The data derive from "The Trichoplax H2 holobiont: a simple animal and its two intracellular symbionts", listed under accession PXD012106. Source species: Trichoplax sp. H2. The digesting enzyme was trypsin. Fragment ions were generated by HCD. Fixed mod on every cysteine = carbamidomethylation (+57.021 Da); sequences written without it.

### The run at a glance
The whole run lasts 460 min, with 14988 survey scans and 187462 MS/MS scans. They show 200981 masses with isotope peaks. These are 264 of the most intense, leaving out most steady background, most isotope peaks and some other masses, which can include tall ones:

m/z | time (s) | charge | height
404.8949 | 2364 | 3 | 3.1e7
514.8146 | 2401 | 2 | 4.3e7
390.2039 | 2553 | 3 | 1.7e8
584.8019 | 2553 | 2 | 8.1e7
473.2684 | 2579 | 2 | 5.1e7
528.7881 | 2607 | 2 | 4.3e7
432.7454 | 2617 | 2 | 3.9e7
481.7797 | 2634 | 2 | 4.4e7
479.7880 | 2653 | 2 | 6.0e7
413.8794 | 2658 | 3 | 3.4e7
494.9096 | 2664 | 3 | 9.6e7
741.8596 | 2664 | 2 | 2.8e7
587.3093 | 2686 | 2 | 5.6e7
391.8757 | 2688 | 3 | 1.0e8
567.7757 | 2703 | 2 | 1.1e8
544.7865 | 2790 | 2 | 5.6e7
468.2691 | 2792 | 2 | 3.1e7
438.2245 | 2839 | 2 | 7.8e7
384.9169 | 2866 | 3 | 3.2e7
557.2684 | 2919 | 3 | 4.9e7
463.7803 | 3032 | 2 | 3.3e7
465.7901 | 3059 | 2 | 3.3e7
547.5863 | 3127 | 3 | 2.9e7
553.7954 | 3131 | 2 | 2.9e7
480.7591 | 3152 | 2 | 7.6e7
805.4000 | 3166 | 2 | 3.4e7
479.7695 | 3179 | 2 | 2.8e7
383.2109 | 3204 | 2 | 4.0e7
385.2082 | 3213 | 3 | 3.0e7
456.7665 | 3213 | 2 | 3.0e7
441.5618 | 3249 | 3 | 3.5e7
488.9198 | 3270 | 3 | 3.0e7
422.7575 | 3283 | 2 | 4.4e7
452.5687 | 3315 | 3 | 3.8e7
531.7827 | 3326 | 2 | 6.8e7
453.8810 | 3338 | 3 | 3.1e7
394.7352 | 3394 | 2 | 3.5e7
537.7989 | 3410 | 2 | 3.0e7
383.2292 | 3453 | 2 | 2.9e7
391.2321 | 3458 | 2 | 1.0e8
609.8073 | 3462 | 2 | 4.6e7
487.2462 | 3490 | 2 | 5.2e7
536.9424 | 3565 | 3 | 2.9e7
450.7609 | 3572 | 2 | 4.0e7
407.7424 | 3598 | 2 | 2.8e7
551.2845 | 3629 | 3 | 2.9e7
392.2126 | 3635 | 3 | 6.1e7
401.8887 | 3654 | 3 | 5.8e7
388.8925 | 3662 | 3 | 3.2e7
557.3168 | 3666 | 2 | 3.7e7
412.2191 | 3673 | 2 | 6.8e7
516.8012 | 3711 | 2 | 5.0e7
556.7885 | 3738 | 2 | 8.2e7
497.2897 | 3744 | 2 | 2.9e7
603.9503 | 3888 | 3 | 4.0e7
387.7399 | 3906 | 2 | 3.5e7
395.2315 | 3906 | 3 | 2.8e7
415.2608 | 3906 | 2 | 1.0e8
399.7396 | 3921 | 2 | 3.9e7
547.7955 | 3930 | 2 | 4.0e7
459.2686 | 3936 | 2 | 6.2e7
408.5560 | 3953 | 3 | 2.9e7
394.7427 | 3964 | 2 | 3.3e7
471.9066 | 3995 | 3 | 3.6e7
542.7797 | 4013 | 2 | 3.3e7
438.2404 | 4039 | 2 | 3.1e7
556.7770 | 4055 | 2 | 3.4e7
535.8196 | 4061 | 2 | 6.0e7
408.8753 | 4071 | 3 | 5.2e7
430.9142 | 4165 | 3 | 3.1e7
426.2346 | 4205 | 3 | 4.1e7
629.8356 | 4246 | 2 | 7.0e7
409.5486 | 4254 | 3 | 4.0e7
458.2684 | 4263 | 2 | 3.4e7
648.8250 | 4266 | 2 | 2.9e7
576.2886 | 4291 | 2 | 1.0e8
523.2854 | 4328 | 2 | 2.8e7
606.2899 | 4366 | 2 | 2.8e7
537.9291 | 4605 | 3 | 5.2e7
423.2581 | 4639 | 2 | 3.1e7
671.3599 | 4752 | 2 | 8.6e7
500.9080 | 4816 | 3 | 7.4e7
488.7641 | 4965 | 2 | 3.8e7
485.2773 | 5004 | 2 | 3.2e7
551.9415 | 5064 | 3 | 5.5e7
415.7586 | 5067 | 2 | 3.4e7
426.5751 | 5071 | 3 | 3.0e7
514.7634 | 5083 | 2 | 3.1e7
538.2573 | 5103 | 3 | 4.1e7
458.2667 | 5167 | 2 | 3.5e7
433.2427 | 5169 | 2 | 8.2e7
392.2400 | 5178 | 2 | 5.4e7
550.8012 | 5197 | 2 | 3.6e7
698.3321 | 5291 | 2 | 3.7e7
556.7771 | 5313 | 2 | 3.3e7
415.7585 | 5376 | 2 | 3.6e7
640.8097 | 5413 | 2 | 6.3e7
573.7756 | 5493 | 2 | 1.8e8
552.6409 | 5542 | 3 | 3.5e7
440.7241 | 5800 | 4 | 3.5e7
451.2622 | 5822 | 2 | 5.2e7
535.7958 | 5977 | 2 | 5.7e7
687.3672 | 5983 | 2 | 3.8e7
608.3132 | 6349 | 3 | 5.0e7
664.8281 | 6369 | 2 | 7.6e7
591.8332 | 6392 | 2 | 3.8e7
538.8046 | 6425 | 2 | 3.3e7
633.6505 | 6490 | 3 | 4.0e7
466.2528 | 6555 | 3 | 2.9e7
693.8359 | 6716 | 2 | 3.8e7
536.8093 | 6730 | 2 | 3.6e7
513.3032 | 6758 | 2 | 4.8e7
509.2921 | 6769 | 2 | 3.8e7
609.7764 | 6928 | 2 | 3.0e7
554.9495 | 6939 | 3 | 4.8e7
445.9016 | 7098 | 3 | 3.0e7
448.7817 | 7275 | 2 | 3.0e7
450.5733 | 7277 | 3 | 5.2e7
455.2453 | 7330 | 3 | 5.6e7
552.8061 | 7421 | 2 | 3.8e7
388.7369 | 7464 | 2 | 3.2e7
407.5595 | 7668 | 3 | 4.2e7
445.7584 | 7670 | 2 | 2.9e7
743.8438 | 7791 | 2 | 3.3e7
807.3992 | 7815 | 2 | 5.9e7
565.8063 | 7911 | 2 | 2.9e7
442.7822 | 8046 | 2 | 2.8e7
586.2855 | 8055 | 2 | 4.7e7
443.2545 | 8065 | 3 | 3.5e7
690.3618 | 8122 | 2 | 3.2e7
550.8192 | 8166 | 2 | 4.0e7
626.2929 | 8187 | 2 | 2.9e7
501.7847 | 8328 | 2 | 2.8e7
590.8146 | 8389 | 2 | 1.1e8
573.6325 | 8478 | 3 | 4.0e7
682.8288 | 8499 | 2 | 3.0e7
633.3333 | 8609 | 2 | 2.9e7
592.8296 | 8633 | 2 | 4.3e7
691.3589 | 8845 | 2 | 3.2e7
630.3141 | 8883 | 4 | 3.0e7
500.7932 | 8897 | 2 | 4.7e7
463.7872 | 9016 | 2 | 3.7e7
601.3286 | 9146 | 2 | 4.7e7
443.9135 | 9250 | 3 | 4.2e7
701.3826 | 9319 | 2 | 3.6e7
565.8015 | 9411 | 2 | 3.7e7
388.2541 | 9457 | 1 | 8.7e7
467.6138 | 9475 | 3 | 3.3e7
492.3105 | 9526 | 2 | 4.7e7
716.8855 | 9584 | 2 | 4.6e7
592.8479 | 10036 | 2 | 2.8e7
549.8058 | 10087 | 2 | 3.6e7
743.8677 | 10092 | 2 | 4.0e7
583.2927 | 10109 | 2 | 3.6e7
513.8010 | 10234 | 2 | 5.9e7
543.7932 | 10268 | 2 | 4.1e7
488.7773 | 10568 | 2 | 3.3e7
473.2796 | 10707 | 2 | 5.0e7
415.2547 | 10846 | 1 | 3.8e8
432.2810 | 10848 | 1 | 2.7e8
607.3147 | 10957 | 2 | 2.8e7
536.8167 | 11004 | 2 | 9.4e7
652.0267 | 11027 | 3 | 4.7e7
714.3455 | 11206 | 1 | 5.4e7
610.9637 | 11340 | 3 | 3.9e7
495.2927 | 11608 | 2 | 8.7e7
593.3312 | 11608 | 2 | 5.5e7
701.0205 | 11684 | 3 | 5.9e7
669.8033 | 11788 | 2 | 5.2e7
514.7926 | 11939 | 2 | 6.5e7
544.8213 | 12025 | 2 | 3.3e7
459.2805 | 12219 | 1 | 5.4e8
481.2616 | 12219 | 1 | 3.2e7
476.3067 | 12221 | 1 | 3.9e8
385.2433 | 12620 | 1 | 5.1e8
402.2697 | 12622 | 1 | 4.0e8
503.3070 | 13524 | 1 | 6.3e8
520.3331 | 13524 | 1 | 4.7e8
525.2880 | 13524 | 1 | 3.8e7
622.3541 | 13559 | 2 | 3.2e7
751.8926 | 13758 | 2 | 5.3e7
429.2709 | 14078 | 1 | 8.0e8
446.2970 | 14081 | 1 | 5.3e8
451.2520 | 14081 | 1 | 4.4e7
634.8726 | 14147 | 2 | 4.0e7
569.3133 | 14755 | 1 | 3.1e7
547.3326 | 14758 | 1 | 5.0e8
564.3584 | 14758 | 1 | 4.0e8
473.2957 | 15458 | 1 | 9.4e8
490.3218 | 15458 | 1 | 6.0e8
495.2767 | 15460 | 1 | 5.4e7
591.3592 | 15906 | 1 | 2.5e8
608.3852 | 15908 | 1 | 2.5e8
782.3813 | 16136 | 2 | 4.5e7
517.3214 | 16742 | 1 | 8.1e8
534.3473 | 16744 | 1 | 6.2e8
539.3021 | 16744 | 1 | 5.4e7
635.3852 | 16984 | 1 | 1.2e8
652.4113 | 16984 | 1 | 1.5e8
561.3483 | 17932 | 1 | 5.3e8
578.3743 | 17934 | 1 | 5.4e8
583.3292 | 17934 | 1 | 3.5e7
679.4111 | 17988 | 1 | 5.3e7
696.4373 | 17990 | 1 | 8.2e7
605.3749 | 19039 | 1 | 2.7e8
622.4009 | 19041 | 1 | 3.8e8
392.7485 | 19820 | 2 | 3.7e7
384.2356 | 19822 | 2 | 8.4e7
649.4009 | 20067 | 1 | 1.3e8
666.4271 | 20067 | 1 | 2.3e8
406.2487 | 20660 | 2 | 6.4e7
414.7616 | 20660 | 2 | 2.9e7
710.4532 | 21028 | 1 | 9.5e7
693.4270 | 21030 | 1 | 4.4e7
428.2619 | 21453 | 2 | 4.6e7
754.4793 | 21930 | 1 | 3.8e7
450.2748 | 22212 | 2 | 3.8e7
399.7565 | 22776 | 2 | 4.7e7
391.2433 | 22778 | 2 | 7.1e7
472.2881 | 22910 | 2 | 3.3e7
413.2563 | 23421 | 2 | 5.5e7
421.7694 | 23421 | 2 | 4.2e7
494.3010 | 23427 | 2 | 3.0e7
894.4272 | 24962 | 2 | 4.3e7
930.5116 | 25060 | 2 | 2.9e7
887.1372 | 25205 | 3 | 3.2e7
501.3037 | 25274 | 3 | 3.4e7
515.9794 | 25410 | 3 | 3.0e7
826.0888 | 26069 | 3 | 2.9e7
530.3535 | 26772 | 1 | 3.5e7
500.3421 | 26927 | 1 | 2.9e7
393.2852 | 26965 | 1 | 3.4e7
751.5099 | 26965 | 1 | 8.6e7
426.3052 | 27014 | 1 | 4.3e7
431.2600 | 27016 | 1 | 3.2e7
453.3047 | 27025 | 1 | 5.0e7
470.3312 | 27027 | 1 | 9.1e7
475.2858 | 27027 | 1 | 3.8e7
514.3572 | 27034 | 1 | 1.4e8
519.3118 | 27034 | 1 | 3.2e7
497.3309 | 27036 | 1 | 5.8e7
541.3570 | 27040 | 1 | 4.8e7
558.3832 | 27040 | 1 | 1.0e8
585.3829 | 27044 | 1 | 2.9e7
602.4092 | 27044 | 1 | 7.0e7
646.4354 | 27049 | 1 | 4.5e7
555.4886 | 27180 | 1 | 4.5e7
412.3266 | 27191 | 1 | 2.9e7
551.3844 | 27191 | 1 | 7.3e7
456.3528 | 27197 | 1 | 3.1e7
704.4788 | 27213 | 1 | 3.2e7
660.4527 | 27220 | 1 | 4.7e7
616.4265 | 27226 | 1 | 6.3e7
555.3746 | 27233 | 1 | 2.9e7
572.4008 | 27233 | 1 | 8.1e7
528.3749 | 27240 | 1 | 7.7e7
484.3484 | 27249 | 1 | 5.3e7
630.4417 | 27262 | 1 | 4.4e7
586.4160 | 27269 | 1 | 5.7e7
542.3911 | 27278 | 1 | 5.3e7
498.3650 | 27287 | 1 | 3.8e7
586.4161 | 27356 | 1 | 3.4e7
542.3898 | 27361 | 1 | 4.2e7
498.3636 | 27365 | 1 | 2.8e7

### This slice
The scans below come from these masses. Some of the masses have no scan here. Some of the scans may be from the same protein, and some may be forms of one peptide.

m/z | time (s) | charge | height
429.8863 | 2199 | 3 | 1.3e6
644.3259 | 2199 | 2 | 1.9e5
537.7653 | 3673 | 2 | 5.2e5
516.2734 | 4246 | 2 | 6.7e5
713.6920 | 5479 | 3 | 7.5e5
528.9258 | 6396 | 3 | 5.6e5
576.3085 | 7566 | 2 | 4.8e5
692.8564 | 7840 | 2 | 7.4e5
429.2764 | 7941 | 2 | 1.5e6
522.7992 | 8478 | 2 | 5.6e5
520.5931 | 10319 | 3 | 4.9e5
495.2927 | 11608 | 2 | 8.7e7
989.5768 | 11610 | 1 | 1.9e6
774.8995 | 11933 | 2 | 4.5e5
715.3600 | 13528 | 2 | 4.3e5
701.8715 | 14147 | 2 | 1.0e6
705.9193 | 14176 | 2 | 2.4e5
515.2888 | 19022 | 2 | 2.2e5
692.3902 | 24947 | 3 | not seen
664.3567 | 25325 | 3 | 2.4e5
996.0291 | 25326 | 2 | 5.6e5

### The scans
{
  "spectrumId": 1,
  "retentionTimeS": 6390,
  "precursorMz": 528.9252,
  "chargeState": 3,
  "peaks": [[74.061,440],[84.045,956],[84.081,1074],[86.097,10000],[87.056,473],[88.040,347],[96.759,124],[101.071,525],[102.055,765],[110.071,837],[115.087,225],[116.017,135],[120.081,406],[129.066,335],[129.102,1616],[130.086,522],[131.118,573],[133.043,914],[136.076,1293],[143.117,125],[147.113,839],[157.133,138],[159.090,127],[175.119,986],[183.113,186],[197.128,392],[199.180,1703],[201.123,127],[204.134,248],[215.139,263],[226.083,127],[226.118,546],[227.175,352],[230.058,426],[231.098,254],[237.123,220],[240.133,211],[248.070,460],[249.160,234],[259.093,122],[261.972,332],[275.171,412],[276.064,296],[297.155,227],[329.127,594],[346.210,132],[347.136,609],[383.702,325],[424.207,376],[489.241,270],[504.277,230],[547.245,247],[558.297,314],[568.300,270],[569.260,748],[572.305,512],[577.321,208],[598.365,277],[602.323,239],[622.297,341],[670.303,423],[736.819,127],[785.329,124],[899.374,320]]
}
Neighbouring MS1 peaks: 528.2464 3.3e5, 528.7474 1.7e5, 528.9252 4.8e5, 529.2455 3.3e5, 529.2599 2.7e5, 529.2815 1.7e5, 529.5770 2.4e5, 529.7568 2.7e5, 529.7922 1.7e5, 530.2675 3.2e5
Candidate peptides:
* IICSVINDTPCHR	0.99
From: a variant or close relative of Uncharacterized protein (TRIADDRAFT_25073, B3RWW6, Trichoplax adhaerens)
Ions assigned: 74.061 is T immonium | 86.097 is L/I immonium | 87.056 is N immonium | 88.040 is D immonium | 110.071 is H immonium | 133.043 is C(cam) immonium | 175.119 is y1 | 199.180 is a2 | 227.175 is b2 | 230.058 is internal CS-H2O | 248.070 is internal CS | 329.127 is internal CSV-H2O | 347.136 is internal CSV | 569.260 is y4 | 670.303 is y5 | 785.329 is y6 | 899.374 is y7

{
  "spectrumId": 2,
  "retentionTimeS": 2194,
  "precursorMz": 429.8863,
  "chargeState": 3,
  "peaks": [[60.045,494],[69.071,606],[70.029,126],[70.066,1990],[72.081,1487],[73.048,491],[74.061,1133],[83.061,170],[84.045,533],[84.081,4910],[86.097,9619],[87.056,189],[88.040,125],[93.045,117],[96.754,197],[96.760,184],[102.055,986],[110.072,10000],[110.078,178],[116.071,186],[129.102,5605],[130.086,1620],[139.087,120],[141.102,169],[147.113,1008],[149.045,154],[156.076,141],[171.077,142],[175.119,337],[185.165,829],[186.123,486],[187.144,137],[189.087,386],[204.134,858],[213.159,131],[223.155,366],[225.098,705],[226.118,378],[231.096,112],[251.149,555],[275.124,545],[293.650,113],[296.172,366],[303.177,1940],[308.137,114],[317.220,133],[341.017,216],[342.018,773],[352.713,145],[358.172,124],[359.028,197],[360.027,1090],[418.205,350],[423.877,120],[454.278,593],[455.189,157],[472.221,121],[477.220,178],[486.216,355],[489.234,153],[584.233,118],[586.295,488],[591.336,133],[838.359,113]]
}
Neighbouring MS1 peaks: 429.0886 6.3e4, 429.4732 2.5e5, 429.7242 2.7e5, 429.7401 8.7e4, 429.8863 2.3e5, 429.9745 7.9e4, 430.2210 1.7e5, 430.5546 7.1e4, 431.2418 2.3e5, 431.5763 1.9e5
Candidate peptides:
* HSTEEIHHIGK	0.99
From: GST N-terminal domain-containing protein (TRIADDRAFT_22364, B3RSZ6, Trichoplax adhaerens)
Ions assigned: 60.045 is S immonium | 74.061 is y1^2+ | 84.045 is E-H2O immonium | 84.081 is K-NH3 immonium | 86.097 is L/I immonium | 102.055 is E immonium | 110.072 is H immonium | 129.102 is y1-H2O | 130.086 is y1-NH3 | 147.113 is y1 | 171.077 is internal ST-H2O | 186.123 is y2-H2O | 189.087 is internal ST | 204.134 is y2 | 223.155 is internal IH-CO | 225.098 is b2 | 231.096 is internal TE | 251.149 is internal IH | 275.124 is internal HH | 296.172 is y5^2+ | 308.137 is b3-H2O | 317.220 is y3 | 352.713 is y6^2+ | 454.278 is y4 | 455.189 is b4 | 477.220 is b8-H2O^2+ | 486.216 is b8^2+ | 584.233 is b5 | 591.336 is y5

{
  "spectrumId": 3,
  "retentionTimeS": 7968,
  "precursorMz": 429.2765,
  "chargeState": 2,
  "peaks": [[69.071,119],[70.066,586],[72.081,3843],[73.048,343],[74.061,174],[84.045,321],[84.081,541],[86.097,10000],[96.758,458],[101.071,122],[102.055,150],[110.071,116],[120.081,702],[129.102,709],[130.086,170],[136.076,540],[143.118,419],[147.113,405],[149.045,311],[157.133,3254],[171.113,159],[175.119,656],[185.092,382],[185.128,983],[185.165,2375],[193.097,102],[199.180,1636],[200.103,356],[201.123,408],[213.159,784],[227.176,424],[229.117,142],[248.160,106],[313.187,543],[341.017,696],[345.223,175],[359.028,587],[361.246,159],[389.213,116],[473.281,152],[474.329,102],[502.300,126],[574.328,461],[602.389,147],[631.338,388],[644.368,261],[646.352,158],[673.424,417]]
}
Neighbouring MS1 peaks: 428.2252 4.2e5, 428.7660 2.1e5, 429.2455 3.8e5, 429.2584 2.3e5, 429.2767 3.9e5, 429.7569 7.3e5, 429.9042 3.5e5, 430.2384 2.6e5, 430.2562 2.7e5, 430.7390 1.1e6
Candidate peptides:
* ALAQLLTK	0.99
From: GST N-terminal domain-containing protein (TRIADDRAFT_22364, B3RSZ6, Trichoplax adhaerens)
Ions assigned: 74.061 is T immonium | 84.045 is Q-NH3 immonium | 84.081 is K-NH3 immonium | 86.097 is L/I immonium | 101.071 is Q immonium | 129.102 is y1-H2O | 130.086 is y1-NH3 | 147.113 is y1 | 157.133 is a2 | 185.128 is b2 | 199.180 is internal LL-CO | 200.103 is internal AQ | 227.176 is internal LL | 248.160 is y2 | 313.187 is internal LAQ | 361.246 is y3 | 474.329 is y4 | 602.389 is y5 | 673.424 is y6

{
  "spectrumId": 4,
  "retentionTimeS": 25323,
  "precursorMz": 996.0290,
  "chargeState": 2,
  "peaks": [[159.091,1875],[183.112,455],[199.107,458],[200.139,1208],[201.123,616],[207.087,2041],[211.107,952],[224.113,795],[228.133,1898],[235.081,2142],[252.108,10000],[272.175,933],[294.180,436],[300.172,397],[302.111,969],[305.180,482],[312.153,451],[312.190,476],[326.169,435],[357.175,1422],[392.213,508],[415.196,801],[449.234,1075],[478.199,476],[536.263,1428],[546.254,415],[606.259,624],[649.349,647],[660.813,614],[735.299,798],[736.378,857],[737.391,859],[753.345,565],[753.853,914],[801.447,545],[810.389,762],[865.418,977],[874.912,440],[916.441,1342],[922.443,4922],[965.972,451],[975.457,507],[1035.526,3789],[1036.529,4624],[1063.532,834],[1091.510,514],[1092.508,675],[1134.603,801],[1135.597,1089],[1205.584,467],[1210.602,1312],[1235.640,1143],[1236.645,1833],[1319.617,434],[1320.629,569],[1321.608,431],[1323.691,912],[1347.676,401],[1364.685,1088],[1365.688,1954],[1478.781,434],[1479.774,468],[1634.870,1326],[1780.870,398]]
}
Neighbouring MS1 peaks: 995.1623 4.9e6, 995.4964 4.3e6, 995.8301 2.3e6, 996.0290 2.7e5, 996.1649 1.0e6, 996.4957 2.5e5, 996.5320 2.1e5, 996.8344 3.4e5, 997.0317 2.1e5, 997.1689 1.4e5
Candidate peptides:
* NLEPTILFFDALNQLDK	0.90
From: Uncharacterized protein (TRIADDRAFT_25073, B3RWW6, Trichoplax adhaerens)
Ions assigned: 200.139 is a2 | 211.107 is b2-NH3 | 228.133 is b2 | 357.175 is b3 | 801.447 is y7 | 1063.532 is y9 | 1210.602 is y10 | 1323.691 is y11 | 1634.870 is y14
Likely interfering peptide: HNPEQEKEVLDWIETVIGESLSGSSAK (3+), giving 252.108 is b2 | 305.180 is y3 | 392.213 is y4 | 449.234 is y5 | 478.199 is b4 | 536.263 is y6 | 606.259 is b5 | 649.349 is y7 | 735.299 is b6 | 736.378 is y8 | 865.418 is y9 | 922.443 is y10 | 1035.526 is y11 | 1091.510 is b9 | 1235.640 is y13 | 1319.617 is b11 | 1364.685 is y14

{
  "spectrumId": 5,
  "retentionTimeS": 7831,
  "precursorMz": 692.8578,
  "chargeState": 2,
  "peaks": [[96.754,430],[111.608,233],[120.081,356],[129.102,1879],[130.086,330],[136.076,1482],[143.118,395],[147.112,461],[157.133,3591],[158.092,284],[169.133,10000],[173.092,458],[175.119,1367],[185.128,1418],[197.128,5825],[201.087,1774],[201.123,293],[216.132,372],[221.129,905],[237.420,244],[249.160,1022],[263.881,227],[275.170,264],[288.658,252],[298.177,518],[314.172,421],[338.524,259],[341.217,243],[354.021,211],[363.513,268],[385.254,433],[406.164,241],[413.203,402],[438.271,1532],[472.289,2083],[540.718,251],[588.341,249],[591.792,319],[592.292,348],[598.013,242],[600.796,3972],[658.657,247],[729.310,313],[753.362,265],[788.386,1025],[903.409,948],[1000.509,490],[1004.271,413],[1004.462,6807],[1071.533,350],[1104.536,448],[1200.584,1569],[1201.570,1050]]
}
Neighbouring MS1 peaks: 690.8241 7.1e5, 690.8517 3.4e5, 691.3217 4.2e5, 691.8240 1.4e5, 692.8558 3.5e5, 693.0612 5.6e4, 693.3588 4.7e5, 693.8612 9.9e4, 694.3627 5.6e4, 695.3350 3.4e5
Candidate peptides:
* AIPVTDSNDSPIR	0.99
From: Cilia- and flagella-associated protein 44 (TRIADDRAFT_33519, B3SCU7, Trichoplax adhaerens)
Ions assigned: 157.133 is a2 | 158.092 is y1-NH3 | 169.133 is internal PV-CO | 175.119 is y1 | 185.128 is b2 | 197.128 is internal PV | 201.123 is internal VT | 298.177 is internal PVT | 385.254 is y3 | 413.203 is internal PVTD | 472.289 is y4 | 591.792 is y11-H2O^2+ | 592.292 is y11-H2O^2+ isotope | 600.796 is y11^2+ | 788.386 is y7 | 903.409 is y8 | 1004.462 is y9 | 1200.584 is y11

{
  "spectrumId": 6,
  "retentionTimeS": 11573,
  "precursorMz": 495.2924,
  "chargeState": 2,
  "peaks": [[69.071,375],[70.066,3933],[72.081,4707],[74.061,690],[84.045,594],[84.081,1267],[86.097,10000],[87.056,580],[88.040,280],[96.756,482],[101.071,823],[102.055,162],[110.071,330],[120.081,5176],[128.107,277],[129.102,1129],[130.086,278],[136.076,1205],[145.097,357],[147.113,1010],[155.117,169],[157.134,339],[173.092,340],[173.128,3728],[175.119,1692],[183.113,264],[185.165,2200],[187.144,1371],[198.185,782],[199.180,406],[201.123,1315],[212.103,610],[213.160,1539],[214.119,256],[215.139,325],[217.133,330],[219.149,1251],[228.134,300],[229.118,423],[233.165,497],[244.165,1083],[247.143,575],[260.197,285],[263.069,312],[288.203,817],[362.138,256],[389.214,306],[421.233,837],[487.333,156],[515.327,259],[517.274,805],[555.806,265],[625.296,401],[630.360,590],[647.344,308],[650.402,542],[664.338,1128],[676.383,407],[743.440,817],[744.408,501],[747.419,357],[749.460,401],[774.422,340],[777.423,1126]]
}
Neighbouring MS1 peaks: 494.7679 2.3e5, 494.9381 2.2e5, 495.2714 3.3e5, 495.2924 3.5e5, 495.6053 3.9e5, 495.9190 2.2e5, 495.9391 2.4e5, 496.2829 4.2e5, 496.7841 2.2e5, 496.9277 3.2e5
Candidate peptides:
* VLLFQVDR	0.98
From: GST N-terminal domain-containing protein (TRIADDRAFT_22364, B3RSZ6, Trichoplax adhaerens)
Ions assigned: 72.081 is V immonium | 84.045 is Q-NH3 immonium | 86.097 is L/I immonium | 88.040 is D immonium | 101.071 is Q immonium | 120.081 is F immonium | 175.119 is y1 | 185.165 is a2 | 213.160 is b2 | 228.134 is internal QV | 389.214 is y3 | 517.274 is y4 | 664.338 is y5 | 777.423 is y6

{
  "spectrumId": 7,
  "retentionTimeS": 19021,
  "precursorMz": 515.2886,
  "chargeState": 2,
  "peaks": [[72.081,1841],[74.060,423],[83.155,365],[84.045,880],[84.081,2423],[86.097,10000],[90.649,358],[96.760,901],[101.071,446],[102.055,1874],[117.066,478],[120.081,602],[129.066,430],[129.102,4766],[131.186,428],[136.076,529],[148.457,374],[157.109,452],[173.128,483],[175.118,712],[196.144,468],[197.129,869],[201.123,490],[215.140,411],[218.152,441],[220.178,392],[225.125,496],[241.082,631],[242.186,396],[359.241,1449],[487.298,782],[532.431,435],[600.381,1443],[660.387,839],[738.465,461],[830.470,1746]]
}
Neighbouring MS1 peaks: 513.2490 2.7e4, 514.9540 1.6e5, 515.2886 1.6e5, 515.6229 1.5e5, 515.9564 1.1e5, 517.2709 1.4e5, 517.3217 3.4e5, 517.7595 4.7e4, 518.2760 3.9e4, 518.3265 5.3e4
Candidate peptides:
* KLDEGAIQR	0.40
From: Cilia- and flagella-associated protein 44 (TRIADDRAFT_33519, B3SCU7, Trichoplax adhaerens), if the peptide is right
Ions assigned: 84.045 is E-H2O immonium | 84.081 is K-NH3 immonium | 86.097 is L/I immonium | 101.071 is Q immonium | 102.055 is E immonium | 157.109 is y1-H2O | 175.118 is y1 | 242.186 is b2 | 487.298 is y4

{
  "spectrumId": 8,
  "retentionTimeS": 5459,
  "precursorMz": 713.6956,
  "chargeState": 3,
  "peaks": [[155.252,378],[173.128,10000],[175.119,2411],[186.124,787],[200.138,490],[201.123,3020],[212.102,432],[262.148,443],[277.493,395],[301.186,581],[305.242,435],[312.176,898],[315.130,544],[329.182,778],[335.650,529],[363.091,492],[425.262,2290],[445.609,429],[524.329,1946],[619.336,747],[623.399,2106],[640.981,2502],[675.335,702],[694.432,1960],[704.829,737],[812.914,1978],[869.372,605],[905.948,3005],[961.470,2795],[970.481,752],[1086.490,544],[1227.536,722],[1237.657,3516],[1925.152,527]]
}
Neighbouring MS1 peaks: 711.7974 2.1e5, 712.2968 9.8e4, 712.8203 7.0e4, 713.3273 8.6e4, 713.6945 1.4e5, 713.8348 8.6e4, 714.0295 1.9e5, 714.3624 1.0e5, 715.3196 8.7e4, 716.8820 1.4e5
Candidate peptides:
* TVQGEGDSKPTDETAVVLHR	0.99
From: Alpha-mannosidase (TRIADDRAFT_60265, B3S7R6, Trichoplax adhaerens)
Ions assigned: 173.128 is a2 | 175.119 is y1 | 201.123 is b2 | 301.186 is a3 | 312.176 is y2 | 315.130 is internal QGE | 329.182 is b3 | 425.262 is y3 | 524.329 is y4 | 619.336 is y11^2+ | 623.399 is y5 | 694.432 is y6 | 812.914 is y15^2+ | 905.948 is y17^2+ | 961.470 is y18-NH3^2+ | 1237.657 is y11

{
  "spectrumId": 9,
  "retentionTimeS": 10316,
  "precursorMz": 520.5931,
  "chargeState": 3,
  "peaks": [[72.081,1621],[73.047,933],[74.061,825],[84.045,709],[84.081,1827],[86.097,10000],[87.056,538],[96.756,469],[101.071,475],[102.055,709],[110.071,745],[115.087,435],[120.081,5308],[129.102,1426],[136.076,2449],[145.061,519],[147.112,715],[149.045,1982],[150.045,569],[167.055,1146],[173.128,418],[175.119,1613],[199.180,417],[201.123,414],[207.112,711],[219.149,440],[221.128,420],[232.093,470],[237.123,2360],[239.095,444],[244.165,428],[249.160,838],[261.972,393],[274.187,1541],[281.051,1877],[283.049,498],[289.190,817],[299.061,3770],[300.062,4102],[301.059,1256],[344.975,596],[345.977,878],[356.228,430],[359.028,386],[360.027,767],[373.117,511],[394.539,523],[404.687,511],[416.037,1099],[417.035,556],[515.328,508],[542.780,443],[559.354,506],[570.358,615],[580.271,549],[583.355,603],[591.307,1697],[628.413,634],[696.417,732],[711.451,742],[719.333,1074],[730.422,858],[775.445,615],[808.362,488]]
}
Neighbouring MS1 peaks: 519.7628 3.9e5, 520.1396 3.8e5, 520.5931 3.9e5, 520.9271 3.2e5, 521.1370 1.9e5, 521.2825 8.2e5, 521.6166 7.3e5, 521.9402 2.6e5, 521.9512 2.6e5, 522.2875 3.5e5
Candidate peptides:
* SGSFPCDLHLVTAR	0.99
From: Alpha-mannosidase (TRIADDRAFT_60265, B3S7R6, Trichoplax adhaerens)
Ions assigned: 72.081 is V immonium | 74.061 is T immonium | 86.097 is L/I immonium | 110.071 is H immonium | 120.081 is F immonium | 145.061 is b2 | 175.119 is y1 | 232.093 is b3 | 373.117 is internal PCD | 542.780 is y9^2+ | 559.354 is y5 | 591.307 is y10^2+ | 696.417 is y6
Likely interfering peptide: KGVAINFLTNDDVR (3+), giving 274.187 is y2 | 356.228 is b4 | 583.355 is b6 | 719.333 is y6 | 730.422 is b7

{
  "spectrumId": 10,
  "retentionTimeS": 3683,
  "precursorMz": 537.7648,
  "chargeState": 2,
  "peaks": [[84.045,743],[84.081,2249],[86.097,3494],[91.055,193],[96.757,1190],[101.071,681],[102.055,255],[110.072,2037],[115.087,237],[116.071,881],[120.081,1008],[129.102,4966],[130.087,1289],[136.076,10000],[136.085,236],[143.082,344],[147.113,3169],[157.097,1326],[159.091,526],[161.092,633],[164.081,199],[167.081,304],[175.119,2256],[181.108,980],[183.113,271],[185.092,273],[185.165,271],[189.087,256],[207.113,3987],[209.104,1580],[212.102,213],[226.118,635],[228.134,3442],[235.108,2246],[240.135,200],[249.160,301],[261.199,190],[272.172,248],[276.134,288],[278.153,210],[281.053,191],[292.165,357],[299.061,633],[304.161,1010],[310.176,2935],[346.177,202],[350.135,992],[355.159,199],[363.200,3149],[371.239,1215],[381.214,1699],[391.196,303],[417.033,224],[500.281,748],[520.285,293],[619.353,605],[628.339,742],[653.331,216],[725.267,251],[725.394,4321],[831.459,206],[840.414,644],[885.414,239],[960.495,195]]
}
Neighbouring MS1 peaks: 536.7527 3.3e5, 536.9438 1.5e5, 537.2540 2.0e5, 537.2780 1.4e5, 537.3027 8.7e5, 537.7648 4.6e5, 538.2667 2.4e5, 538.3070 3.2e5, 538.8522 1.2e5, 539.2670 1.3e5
Candidate peptides:
* YADPQEPVR	0.99
From: Alpha-mannosidase (TRIADDRAFT_60265, B3S7R6, Trichoplax adhaerens)
Ions assigned: 84.045 is E-H2O immonium | 101.071 is Q immonium | 102.055 is E immonium | 136.076 is Y immonium | 175.119 is y1 | 207.113 is a2 | 226.118 is internal PQ | 235.108 is b2 | 350.135 is b3 | 355.159 is internal PQE | 363.200 is y6^2+ | 371.239 is y3 | 500.281 is y4 | 628.339 is y5 | 725.394 is y6 | 840.414 is y7

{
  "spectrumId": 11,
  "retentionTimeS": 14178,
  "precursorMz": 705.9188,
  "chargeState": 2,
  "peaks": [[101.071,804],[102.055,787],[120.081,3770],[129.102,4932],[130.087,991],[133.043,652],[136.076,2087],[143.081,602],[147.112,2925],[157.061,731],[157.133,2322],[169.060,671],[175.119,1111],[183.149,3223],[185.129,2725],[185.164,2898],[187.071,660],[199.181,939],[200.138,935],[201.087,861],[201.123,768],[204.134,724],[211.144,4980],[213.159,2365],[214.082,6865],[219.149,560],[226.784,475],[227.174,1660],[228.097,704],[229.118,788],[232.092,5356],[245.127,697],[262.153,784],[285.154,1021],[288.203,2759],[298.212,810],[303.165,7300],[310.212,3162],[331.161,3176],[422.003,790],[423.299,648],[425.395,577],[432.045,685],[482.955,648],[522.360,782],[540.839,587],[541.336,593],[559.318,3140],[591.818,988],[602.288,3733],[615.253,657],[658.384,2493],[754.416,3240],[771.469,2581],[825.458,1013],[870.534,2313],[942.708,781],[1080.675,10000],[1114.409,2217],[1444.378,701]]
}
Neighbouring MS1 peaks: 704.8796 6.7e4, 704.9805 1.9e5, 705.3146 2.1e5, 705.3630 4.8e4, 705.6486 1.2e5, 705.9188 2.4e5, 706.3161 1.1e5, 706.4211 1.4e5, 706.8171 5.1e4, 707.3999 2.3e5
Candidate peptides:
* SSGVPLVIVGVAGAGK	0.99
From: Uncharacterized protein (TRIADDRAFT_25073, B3RWW6, Trichoplax adhaerens)
Ions assigned: 129.102 is y1-H2O | 130.087 is y1-NH3 | 147.112 is y1 | 157.061 is b2-H2O | 204.134 is y2 | 214.082 is b3-H2O | 232.092 is b3 | 285.154 is internal GVAG | 303.165 is a4 | 310.212 is internal VPL | 331.161 is b4 | 522.360 is internal PLVIV | 540.839 is y12^2+ | 541.336 is y12^2+ isotope | 559.318 is y7 | 658.384 is y8 | 771.469 is y9 | 870.534 is y10 | 1080.675 is y12

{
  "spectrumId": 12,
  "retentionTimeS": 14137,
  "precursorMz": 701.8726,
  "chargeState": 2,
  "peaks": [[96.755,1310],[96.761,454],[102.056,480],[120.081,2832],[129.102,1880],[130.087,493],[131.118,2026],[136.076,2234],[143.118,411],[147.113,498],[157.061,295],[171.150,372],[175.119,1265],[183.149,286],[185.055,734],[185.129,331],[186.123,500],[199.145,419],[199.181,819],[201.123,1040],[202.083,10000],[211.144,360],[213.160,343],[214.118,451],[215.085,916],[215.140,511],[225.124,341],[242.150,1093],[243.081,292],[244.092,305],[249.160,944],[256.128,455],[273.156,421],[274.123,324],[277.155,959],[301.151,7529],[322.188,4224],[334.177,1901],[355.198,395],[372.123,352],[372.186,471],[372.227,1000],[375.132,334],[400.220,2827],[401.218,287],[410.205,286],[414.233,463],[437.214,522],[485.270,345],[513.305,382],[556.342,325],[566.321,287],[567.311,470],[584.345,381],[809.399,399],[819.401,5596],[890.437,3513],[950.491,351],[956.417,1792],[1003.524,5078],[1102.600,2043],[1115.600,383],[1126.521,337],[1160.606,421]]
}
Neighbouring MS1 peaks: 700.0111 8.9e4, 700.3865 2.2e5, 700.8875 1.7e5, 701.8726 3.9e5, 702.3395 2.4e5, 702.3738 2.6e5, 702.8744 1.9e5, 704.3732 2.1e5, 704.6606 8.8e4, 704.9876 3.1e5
Candidate peptides:
* SNVVLAPLGDDFR	0.99
From: Alpha-mannosidase (TRIADDRAFT_60265, B3S7R6, Trichoplax adhaerens)
Ions assigned: 120.081 is F immonium | 171.150 is internal VV-CO | 175.119 is y1 | 183.149 is internal PL-CO | 185.055 is b2-NH3 | 185.129 is internal LA | 186.123 is internal NV-CO | 199.145 is internal VV | 202.083 is b2 | 211.144 is internal PL | 213.160 is internal VL | 214.118 is internal NV | 273.156 is a3 | 301.151 is b3 | 322.188 is y2 | 372.227 is a4 | 400.220 is b4 | 410.205 is y7^2+ | 437.214 is y3 | 513.305 is b5 | 567.311 is b6-NH3 | 584.345 is b6 | 819.401 is y7 | 890.437 is y8 | 1003.524 is y9 | 1102.600 is y10

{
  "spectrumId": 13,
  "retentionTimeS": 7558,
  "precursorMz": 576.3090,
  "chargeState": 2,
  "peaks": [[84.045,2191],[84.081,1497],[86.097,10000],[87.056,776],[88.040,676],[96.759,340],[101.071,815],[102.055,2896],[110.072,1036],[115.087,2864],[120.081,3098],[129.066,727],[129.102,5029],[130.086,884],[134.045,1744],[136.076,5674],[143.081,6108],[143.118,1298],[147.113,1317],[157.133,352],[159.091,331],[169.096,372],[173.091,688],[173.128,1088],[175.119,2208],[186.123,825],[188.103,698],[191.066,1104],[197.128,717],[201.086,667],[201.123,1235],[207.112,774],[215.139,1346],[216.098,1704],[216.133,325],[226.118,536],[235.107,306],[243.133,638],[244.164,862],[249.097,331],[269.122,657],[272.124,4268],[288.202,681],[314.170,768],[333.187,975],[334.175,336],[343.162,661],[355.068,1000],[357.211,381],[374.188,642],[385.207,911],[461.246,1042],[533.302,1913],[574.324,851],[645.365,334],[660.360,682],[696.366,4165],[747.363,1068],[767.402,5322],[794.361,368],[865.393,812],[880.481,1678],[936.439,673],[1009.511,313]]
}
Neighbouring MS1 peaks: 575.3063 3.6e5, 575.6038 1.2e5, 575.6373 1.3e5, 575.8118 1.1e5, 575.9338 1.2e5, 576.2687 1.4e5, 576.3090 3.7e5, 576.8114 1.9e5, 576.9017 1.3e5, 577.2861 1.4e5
Candidate peptides:
* AAEIAYSIASR	0.99
From: Alpha-mannosidase (TRIADDRAFT_60265, B3S7R6, Trichoplax adhaerens)
Ions assigned: 84.045 is E-H2O immonium | 86.097 is L/I immonium | 102.055 is E immonium | 115.087 is a2 | 136.076 is Y immonium | 143.081 is b2 | 173.091 is internal AE-CO | 173.128 is internal SI-CO | 175.119 is y1 | 201.086 is internal AE | 201.123 is internal SI | 207.112 is internal AY-CO | 215.139 is internal EI-CO | 235.107 is internal AY | 243.133 is internal EI | 272.124 is b3 | 314.170 is internal AEI | 333.187 is y3 | 357.211 is a4 | 385.207 is b4 | 533.302 is y5 | 696.366 is y6 | 767.402 is y7 | 880.481 is y8

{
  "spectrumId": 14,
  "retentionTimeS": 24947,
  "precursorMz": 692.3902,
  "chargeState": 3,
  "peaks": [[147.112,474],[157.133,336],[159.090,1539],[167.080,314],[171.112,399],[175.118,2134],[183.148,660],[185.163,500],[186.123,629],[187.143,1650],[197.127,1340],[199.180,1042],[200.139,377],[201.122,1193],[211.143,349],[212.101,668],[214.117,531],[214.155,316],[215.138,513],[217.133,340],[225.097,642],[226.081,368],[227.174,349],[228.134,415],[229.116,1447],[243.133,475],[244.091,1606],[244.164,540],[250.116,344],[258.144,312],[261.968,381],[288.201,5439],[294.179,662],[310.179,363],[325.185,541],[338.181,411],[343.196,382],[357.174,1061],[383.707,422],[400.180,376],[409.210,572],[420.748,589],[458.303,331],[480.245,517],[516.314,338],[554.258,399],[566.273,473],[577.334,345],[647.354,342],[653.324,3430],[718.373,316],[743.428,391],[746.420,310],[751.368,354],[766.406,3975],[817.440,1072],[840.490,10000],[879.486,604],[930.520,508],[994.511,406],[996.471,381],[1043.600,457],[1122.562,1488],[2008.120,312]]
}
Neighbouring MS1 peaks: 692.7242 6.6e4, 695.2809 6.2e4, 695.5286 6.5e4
Candidate peptides:
* SHLSEVIIDQIPNLIDLR	0.99
From: Zinc finger MYND domain-containing protein 10 (TRIADDRAFT_56398, B3RY10, Trichoplax adhaerens)
Ions assigned: 175.118 is y1 | 183.148 is internal IP-CO | 199.180 is internal II-CO | 200.139 is internal NL-CO | 201.122 is internal LS | 211.143 is internal IP | 212.101 is internal PN | 225.097 is b2 | 227.174 is internal II | 228.134 is internal NL | 229.116 is internal EV | 244.091 is internal DQ | 288.201 is y2 | 325.185 is internal IPN | 338.181 is b3 | 357.174 is internal IDQ | 383.707 is b7^2+ | 420.748 is y7^2+ | 516.314 is y4 | 554.258 is b5 | 653.324 is b6 | 743.428 is y6 | 766.406 is b7 | 840.490 is y7 | 879.486 is b8 | 994.511 is b9 | 1122.562 is b10

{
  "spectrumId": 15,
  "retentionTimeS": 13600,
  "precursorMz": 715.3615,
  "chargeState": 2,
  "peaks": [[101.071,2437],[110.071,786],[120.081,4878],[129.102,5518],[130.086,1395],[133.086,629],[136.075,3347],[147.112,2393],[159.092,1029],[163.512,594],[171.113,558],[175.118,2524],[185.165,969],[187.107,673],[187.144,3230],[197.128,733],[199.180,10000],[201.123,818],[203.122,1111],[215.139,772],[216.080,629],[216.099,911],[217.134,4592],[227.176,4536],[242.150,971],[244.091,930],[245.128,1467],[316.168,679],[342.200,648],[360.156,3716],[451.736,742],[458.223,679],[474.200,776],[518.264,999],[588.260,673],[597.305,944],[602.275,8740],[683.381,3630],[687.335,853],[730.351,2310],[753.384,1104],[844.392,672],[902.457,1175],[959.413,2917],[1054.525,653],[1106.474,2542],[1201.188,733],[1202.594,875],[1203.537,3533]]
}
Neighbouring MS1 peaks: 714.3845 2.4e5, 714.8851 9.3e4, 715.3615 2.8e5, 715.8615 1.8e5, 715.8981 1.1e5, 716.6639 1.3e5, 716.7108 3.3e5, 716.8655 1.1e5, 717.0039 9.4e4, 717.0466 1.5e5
Candidate peptides:
* IIPFDNPDGGAWK	0.99
From: Alpha-mannosidase (TRIADDRAFT_60265, B3S7R6, Trichoplax adhaerens)
Ions assigned: 120.081 is F immonium | 129.102 is y1-H2O | 130.086 is y1-NH3 | 147.112 is y1 | 159.092 is W immonium | 199.180 is a2 | 217.134 is internal PF-CO | 227.176 is b2 | 245.128 is internal PF | 316.168 is y2-NH3 | 360.156 is internal PFD | 474.200 is internal PFDN | 518.264 is y5 | 602.275 is y11^2+ | 730.351 is y7 | 844.392 is y8 | 959.413 is y9 | 1106.474 is y10 | 1203.537 is y11

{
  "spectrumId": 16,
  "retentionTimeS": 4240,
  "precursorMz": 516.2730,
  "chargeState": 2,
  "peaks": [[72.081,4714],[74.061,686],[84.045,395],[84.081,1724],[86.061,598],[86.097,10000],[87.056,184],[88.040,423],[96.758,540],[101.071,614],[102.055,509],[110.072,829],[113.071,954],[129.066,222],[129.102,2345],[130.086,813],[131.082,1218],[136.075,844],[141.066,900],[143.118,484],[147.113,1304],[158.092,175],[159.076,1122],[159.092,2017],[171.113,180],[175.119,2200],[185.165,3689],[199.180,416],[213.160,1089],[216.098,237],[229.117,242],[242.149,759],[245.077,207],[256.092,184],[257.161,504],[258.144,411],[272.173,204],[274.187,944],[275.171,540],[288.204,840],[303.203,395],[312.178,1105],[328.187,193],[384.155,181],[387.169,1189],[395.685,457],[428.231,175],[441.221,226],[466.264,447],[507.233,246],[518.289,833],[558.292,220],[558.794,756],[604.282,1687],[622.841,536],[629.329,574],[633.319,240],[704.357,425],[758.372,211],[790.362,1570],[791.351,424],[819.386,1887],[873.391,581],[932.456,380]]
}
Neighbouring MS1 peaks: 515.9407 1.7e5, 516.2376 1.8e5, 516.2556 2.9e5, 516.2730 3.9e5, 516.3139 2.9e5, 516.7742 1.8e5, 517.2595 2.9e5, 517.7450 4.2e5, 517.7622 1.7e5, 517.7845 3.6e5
Candidate peptides:
* VLDADGNSIK	0.99
From: Alpha-mannosidase (TRIADDRAFT_60265, B3S7R6, Trichoplax adhaerens)
Ions assigned: 72.081 is V immonium | 84.081 is K-NH3 immonium | 86.097 is L/I immonium | 87.056 is N immonium | 88.040 is D immonium | 129.102 is y1-H2O | 130.086 is y1-NH3 | 147.113 is y1 | 185.165 is a2 | 213.160 is b2 | 229.117 is internal LD | 328.187 is b3 | 518.289 is y5 | 633.319 is y6 | 704.357 is y7 | 819.386 is y8 | 932.456 is y9
Likely interfering peptide: AGIWYEHR (2+), giving 129.066 is b2 | 175.119 is y1 | 242.149 is b3 | 312.178 is y2 | 428.231 is b4 | 441.221 is y3 | 604.282 is y4 | 790.362 is y5

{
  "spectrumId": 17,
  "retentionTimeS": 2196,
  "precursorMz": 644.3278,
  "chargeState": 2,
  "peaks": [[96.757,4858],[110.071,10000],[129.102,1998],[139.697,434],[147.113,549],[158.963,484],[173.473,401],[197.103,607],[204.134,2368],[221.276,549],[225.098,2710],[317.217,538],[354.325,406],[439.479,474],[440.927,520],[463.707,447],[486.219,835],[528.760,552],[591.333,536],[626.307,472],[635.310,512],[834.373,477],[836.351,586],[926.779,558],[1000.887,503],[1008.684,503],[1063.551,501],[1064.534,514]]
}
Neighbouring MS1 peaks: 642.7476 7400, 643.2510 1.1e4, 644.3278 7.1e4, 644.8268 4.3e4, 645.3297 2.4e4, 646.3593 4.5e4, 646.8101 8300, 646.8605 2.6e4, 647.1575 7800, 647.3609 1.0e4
Same neutral mass as scan 2, in a different charge state and at about the same time. The peaks in common include that scan's b2, b8^2+, y1, y2, y3 and y5.
Candidate peptides:
* HSTEEIHHIGK	0.99
From: GST N-terminal domain-containing protein (TRIADDRAFT_22364, B3RSZ6, Trichoplax adhaerens)
Ions assigned: 110.071 is H immonium | 129.102 is y1-H2O | 147.113 is y1 | 197.103 is a2 | 204.134 is y2 | 225.098 is b2 | 317.217 is y3 | 486.219 is b8^2+ | 591.333 is y5 | 834.373 is b7 | 1063.551 is y9

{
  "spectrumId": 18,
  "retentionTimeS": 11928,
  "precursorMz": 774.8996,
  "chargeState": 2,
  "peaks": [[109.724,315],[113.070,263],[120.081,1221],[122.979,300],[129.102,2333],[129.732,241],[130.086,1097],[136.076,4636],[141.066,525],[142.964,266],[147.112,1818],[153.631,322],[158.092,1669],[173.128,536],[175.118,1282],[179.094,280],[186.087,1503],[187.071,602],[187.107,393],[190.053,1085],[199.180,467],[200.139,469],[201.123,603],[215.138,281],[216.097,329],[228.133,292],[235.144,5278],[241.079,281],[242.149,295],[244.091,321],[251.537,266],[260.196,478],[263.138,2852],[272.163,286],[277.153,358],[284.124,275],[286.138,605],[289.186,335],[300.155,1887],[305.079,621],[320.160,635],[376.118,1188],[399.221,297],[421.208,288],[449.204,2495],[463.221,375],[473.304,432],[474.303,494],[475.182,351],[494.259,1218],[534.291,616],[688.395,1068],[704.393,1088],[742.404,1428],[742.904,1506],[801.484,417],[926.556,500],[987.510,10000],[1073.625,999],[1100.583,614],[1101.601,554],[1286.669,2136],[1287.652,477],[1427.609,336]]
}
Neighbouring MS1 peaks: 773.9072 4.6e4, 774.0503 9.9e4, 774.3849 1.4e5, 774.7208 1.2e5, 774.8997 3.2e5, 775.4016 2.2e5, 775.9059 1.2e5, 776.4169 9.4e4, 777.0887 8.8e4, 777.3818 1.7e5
Candidate peptides:
* YVGEIPADTESLVR	0.99
From: Uncharacterized protein (TRIADDRAFT_25073, B3RWW6, Trichoplax adhaerens)
Ions assigned: 136.076 is Y immonium | 158.092 is y1-NH3 | 173.128 is internal SL-CO | 175.118 is y1 | 187.071 is internal GE | 201.123 is internal SL | 235.144 is a2 | 263.138 is b2 | 284.124 is internal PAD | 286.138 is internal VGE | 300.155 is internal GEI | 320.160 is b3 | 399.221 is internal VGEI | 421.208 is a4 | 449.204 is b4 | 474.303 is y4 | 494.259 is y9^2+ | 704.393 is y6 | 987.510 is y9 | 1286.669 is y12

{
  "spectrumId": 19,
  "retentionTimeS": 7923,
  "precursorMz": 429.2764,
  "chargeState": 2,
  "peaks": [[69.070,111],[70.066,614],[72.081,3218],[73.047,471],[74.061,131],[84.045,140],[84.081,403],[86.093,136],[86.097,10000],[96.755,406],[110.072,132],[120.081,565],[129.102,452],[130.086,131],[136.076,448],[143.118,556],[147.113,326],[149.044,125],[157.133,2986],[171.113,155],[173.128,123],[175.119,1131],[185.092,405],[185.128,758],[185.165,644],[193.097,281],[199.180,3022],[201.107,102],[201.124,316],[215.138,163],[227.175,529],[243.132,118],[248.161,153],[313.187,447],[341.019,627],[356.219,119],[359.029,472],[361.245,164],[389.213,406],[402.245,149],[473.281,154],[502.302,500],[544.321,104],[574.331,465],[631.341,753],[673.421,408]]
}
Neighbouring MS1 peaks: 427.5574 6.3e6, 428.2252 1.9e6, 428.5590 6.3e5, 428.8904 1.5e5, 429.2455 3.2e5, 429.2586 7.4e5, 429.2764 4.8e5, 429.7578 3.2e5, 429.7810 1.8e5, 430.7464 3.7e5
The same precursor as scan 3. Shared peaks include scan 3's b2, y1, y2, y3 and y6.
Candidate peptides:
* ALAQLLTK	0.95
From: GST N-terminal domain-containing protein (TRIADDRAFT_22364, B3RSZ6, Trichoplax adhaerens)
Ions assigned: 74.061 is T immonium | 84.045 is Q-NH3 immonium | 84.081 is K-NH3 immonium | 86.097 is L/I immonium | 129.102 is y1-H2O | 130.086 is y1-NH3 | 147.113 is y1 | 157.133 is a2 | 185.128 is b2 | 199.180 is internal LL-CO | 215.138 is internal LT | 227.175 is internal LL | 248.161 is y2 | 313.187 is internal LAQ | 361.245 is y3 | 673.421 is y6

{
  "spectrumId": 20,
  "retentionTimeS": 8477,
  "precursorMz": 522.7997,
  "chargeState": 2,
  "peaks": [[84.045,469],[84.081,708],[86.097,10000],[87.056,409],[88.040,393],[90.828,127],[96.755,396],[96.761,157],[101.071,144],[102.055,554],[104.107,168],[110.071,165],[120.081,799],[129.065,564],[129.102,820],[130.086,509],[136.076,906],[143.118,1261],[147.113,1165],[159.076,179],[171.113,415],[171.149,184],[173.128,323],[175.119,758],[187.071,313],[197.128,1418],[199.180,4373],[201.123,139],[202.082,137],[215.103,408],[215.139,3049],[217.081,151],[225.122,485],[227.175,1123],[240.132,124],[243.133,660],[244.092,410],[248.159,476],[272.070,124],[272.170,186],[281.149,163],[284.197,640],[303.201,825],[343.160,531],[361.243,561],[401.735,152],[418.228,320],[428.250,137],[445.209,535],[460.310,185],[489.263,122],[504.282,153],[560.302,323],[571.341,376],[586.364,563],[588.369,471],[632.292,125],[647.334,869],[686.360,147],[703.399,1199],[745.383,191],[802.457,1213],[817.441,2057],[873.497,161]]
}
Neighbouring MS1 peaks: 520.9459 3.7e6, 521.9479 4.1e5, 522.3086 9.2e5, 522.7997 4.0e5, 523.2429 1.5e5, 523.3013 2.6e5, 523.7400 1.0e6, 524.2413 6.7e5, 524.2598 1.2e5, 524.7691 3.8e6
Candidate peptides:
* EIVDQVLTK	0.99
From: Uncharacterized protein (TRIADDRAFT_25073, B3RWW6, Trichoplax adhaerens)
Ions assigned: 84.045 is E-H2O immonium | 84.081 is K-NH3 immonium | 86.097 is L/I immonium | 88.040 is D immonium | 101.071 is Q immonium | 102.055 is a1 | 129.102 is y1-H2O | 130.086 is y1-NH3 | 147.113 is y1 | 215.103 is internal VD | 215.139 is a2 | 225.122 is b2-H2O | 243.133 is b2 | 244.092 is internal DQ | 248.159 is y2 | 343.160 is internal VDQ | 361.243 is y3 | 401.735 is y7^2+ | 460.310 is y4 | 571.341 is y5-NH3 | 588.369 is y5 | 703.399 is y6 | 802.457 is y7

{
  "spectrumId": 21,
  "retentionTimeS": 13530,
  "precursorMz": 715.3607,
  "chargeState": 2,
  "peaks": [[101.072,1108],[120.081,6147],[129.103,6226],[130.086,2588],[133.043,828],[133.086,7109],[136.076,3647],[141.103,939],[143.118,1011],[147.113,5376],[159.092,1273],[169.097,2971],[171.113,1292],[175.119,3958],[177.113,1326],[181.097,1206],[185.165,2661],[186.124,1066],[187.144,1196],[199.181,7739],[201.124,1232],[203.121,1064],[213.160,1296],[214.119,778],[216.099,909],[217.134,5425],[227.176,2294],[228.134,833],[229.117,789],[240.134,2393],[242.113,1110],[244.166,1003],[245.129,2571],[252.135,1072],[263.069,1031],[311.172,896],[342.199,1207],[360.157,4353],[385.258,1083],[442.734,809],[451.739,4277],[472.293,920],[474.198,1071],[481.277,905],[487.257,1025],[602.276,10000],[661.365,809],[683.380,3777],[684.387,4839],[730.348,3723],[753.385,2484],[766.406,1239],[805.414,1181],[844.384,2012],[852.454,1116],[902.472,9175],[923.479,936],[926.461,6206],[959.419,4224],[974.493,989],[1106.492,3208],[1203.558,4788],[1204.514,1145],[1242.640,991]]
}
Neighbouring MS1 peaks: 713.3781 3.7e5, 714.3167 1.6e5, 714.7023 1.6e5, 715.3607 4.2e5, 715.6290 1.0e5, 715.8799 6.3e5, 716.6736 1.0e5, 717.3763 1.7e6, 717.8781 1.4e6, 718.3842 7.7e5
Same precursor as scan 15. The peaks in common include that scan's b2, y1, y7, y8, y9, y10, y11 and y11^2+.
Candidate peptides:
* IIPFDNPDGGAWK	0.99
From: Alpha-mannosidase (TRIADDRAFT_60265, B3S7R6, Trichoplax adhaerens)
Ions assigned: 120.081 is F immonium | 129.103 is y1-H2O | 130.086 is y1-NH3 | 147.113 is y1 | 159.092 is W immonium | 199.181 is a2 | 227.176 is b2 | 360.157 is internal PFD | 474.198 is internal PFDN | 602.276 is y11^2+ | 730.348 is y7 | 844.384 is y8 | 959.419 is y9 | 1106.492 is y10 | 1203.558 is y11

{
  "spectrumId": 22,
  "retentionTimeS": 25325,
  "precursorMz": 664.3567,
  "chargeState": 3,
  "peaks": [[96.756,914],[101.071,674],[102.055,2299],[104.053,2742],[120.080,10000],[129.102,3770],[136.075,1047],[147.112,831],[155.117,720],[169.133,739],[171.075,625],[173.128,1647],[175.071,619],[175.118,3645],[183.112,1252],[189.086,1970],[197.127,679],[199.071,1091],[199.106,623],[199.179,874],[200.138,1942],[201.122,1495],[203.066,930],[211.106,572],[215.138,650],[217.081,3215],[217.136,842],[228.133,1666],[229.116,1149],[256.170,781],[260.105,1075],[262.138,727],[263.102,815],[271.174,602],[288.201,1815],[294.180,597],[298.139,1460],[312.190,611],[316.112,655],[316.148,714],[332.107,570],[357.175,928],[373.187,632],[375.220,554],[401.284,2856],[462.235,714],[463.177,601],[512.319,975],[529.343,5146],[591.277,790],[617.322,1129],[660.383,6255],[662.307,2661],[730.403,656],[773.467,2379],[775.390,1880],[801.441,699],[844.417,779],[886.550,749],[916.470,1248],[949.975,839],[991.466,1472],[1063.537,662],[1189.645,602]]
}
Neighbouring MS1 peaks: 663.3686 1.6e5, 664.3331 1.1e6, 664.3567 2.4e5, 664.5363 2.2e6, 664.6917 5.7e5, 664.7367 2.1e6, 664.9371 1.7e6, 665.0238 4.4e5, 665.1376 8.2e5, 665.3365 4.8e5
The same neutral mass as scan 4, at another charge and at about the same time. The peaks in common include that scan's b2, b3, y7 and y9.
Candidate peptides:
* NLEPTILFFDALNQLDK	0.99
From: Uncharacterized protein (TRIADDRAFT_25073, B3RWW6, Trichoplax adhaerens)
Ions assigned: 101.071 is Q immonium | 102.055 is E immonium | 120.080 is F immonium | 129.102 is y1-H2O | 147.112 is y1 | 200.138 is a2 | 211.106 is b2-NH3 | 228.133 is b2 | 262.138 is y2 | 294.180 is internal PTI-H2O | 312.190 is internal PTI | 357.175 is b3 | 375.220 is y3 | 617.322 is y5 | 730.403 is y6 | 801.441 is y7 | 916.470 is y8 | 1063.537 is y9
Likely interfering peptide: KAFDEAISELDSLSEDSYKDSTLIMQLLR (5+), giving 175.118 is y1 | 288.201 is y2 | 401.284 is y3 | 462.235 is b4 | 529.343 is y4 | 591.277 is b5 | 660.383 is y5 | 662.307 is b6 | 773.467 is y6 | 775.390 is b7 | 886.550 is y7 | 991.466 is b9

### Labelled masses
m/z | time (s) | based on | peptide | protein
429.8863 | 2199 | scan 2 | HSTEEIHHIGK | GST N-terminal domain-containing protein (B3RSZ6)
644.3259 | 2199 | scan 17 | HSTEEIHHIGK | GST N-terminal domain-containing protein (B3RSZ6)
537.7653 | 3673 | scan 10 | YADPQEPVR | Alpha-mannosidase (B3S7R6)
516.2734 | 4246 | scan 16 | VLDADGNSIK | Alpha-mannosidase (B3S7R6)
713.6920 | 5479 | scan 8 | TVQGEGDSKPTDETAVVLHR | Alpha-mannosidase (B3S7R6)
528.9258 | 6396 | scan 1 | IICSVINDTPCHR | a variant or close relative of Uncharacterized protein (B3RWW6)
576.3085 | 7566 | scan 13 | AAEIAYSIASR | Alpha-mannosidase (B3S7R6)
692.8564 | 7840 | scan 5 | AIPVTDSNDSPIR | Cilia- and flagella-associated protein 44 (B3SCU7)
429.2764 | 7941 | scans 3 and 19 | ALAQLLTK | GST N-terminal domain-containing protein (B3RSZ6)
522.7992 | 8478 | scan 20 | EIVDQVLTK | Uncharacterized protein (B3RWW6)
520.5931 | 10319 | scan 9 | SGSFPCDLHLVTAR | Alpha-mannosidase (B3S7R6)
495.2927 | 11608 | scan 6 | VLLFQVDR | GST N-terminal domain-containing protein (B3RSZ6)
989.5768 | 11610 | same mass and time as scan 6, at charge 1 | VLLFQVDR | GST N-terminal domain-containing protein (B3RSZ6)
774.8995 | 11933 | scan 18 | YVGEIPADTESLVR | Uncharacterized protein (B3RWW6)
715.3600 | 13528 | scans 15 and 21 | IIPFDNPDGGAWK | Alpha-mannosidase (B3S7R6)
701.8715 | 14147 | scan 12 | SNVVLAPLGDDFR | Alpha-mannosidase (B3S7R6)
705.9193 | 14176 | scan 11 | SSGVPLVIVGVAGAGK | Uncharacterized protein (B3RWW6)
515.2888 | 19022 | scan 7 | KLDEGAIQR (only a guess) | Cilia- and flagella-associated protein 44 (B3SCU7), if the peptide is right
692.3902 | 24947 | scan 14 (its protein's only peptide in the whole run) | SHLSEVIIDQIPNLIDLR | Zinc finger MYND domain-containing protein 10 (B3RY10) (rests on one peptide)
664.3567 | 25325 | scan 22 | NLEPTILFFDALNQLDK | Uncharacterized protein (B3RWW6)
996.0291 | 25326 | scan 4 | NLEPTILFFDALNQLDK | Uncharacterized protein (B3RWW6)

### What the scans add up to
- Scans 1, 4, 11, 18, 20 and 22: 5 peptides of Uncharacterized protein (TRIADDRAFT_25073, B3RWW6, Trichoplax adhaerens) or of its close relatives.
- Scans 2, 3, 6, 17 and 19: 3 peptides of GST N-terminal domain-containing protein (TRIADDRAFT_22364, B3RSZ6, Trichoplax adhaerens). These scans cover residues 25-32, 109-116 and 173-183 of its 268 residues.
- Scans 8, 9, 10, 12, 13, 15, 16 and 21: 7 peptides of Alpha-mannosidase (TRIADDRAFT_60265, B3S7R6, Trichoplax adhaerens). These scans cover residues 107-119, 386-407, 497-507, 641-650 and 1008-1041 of its 1113 residues.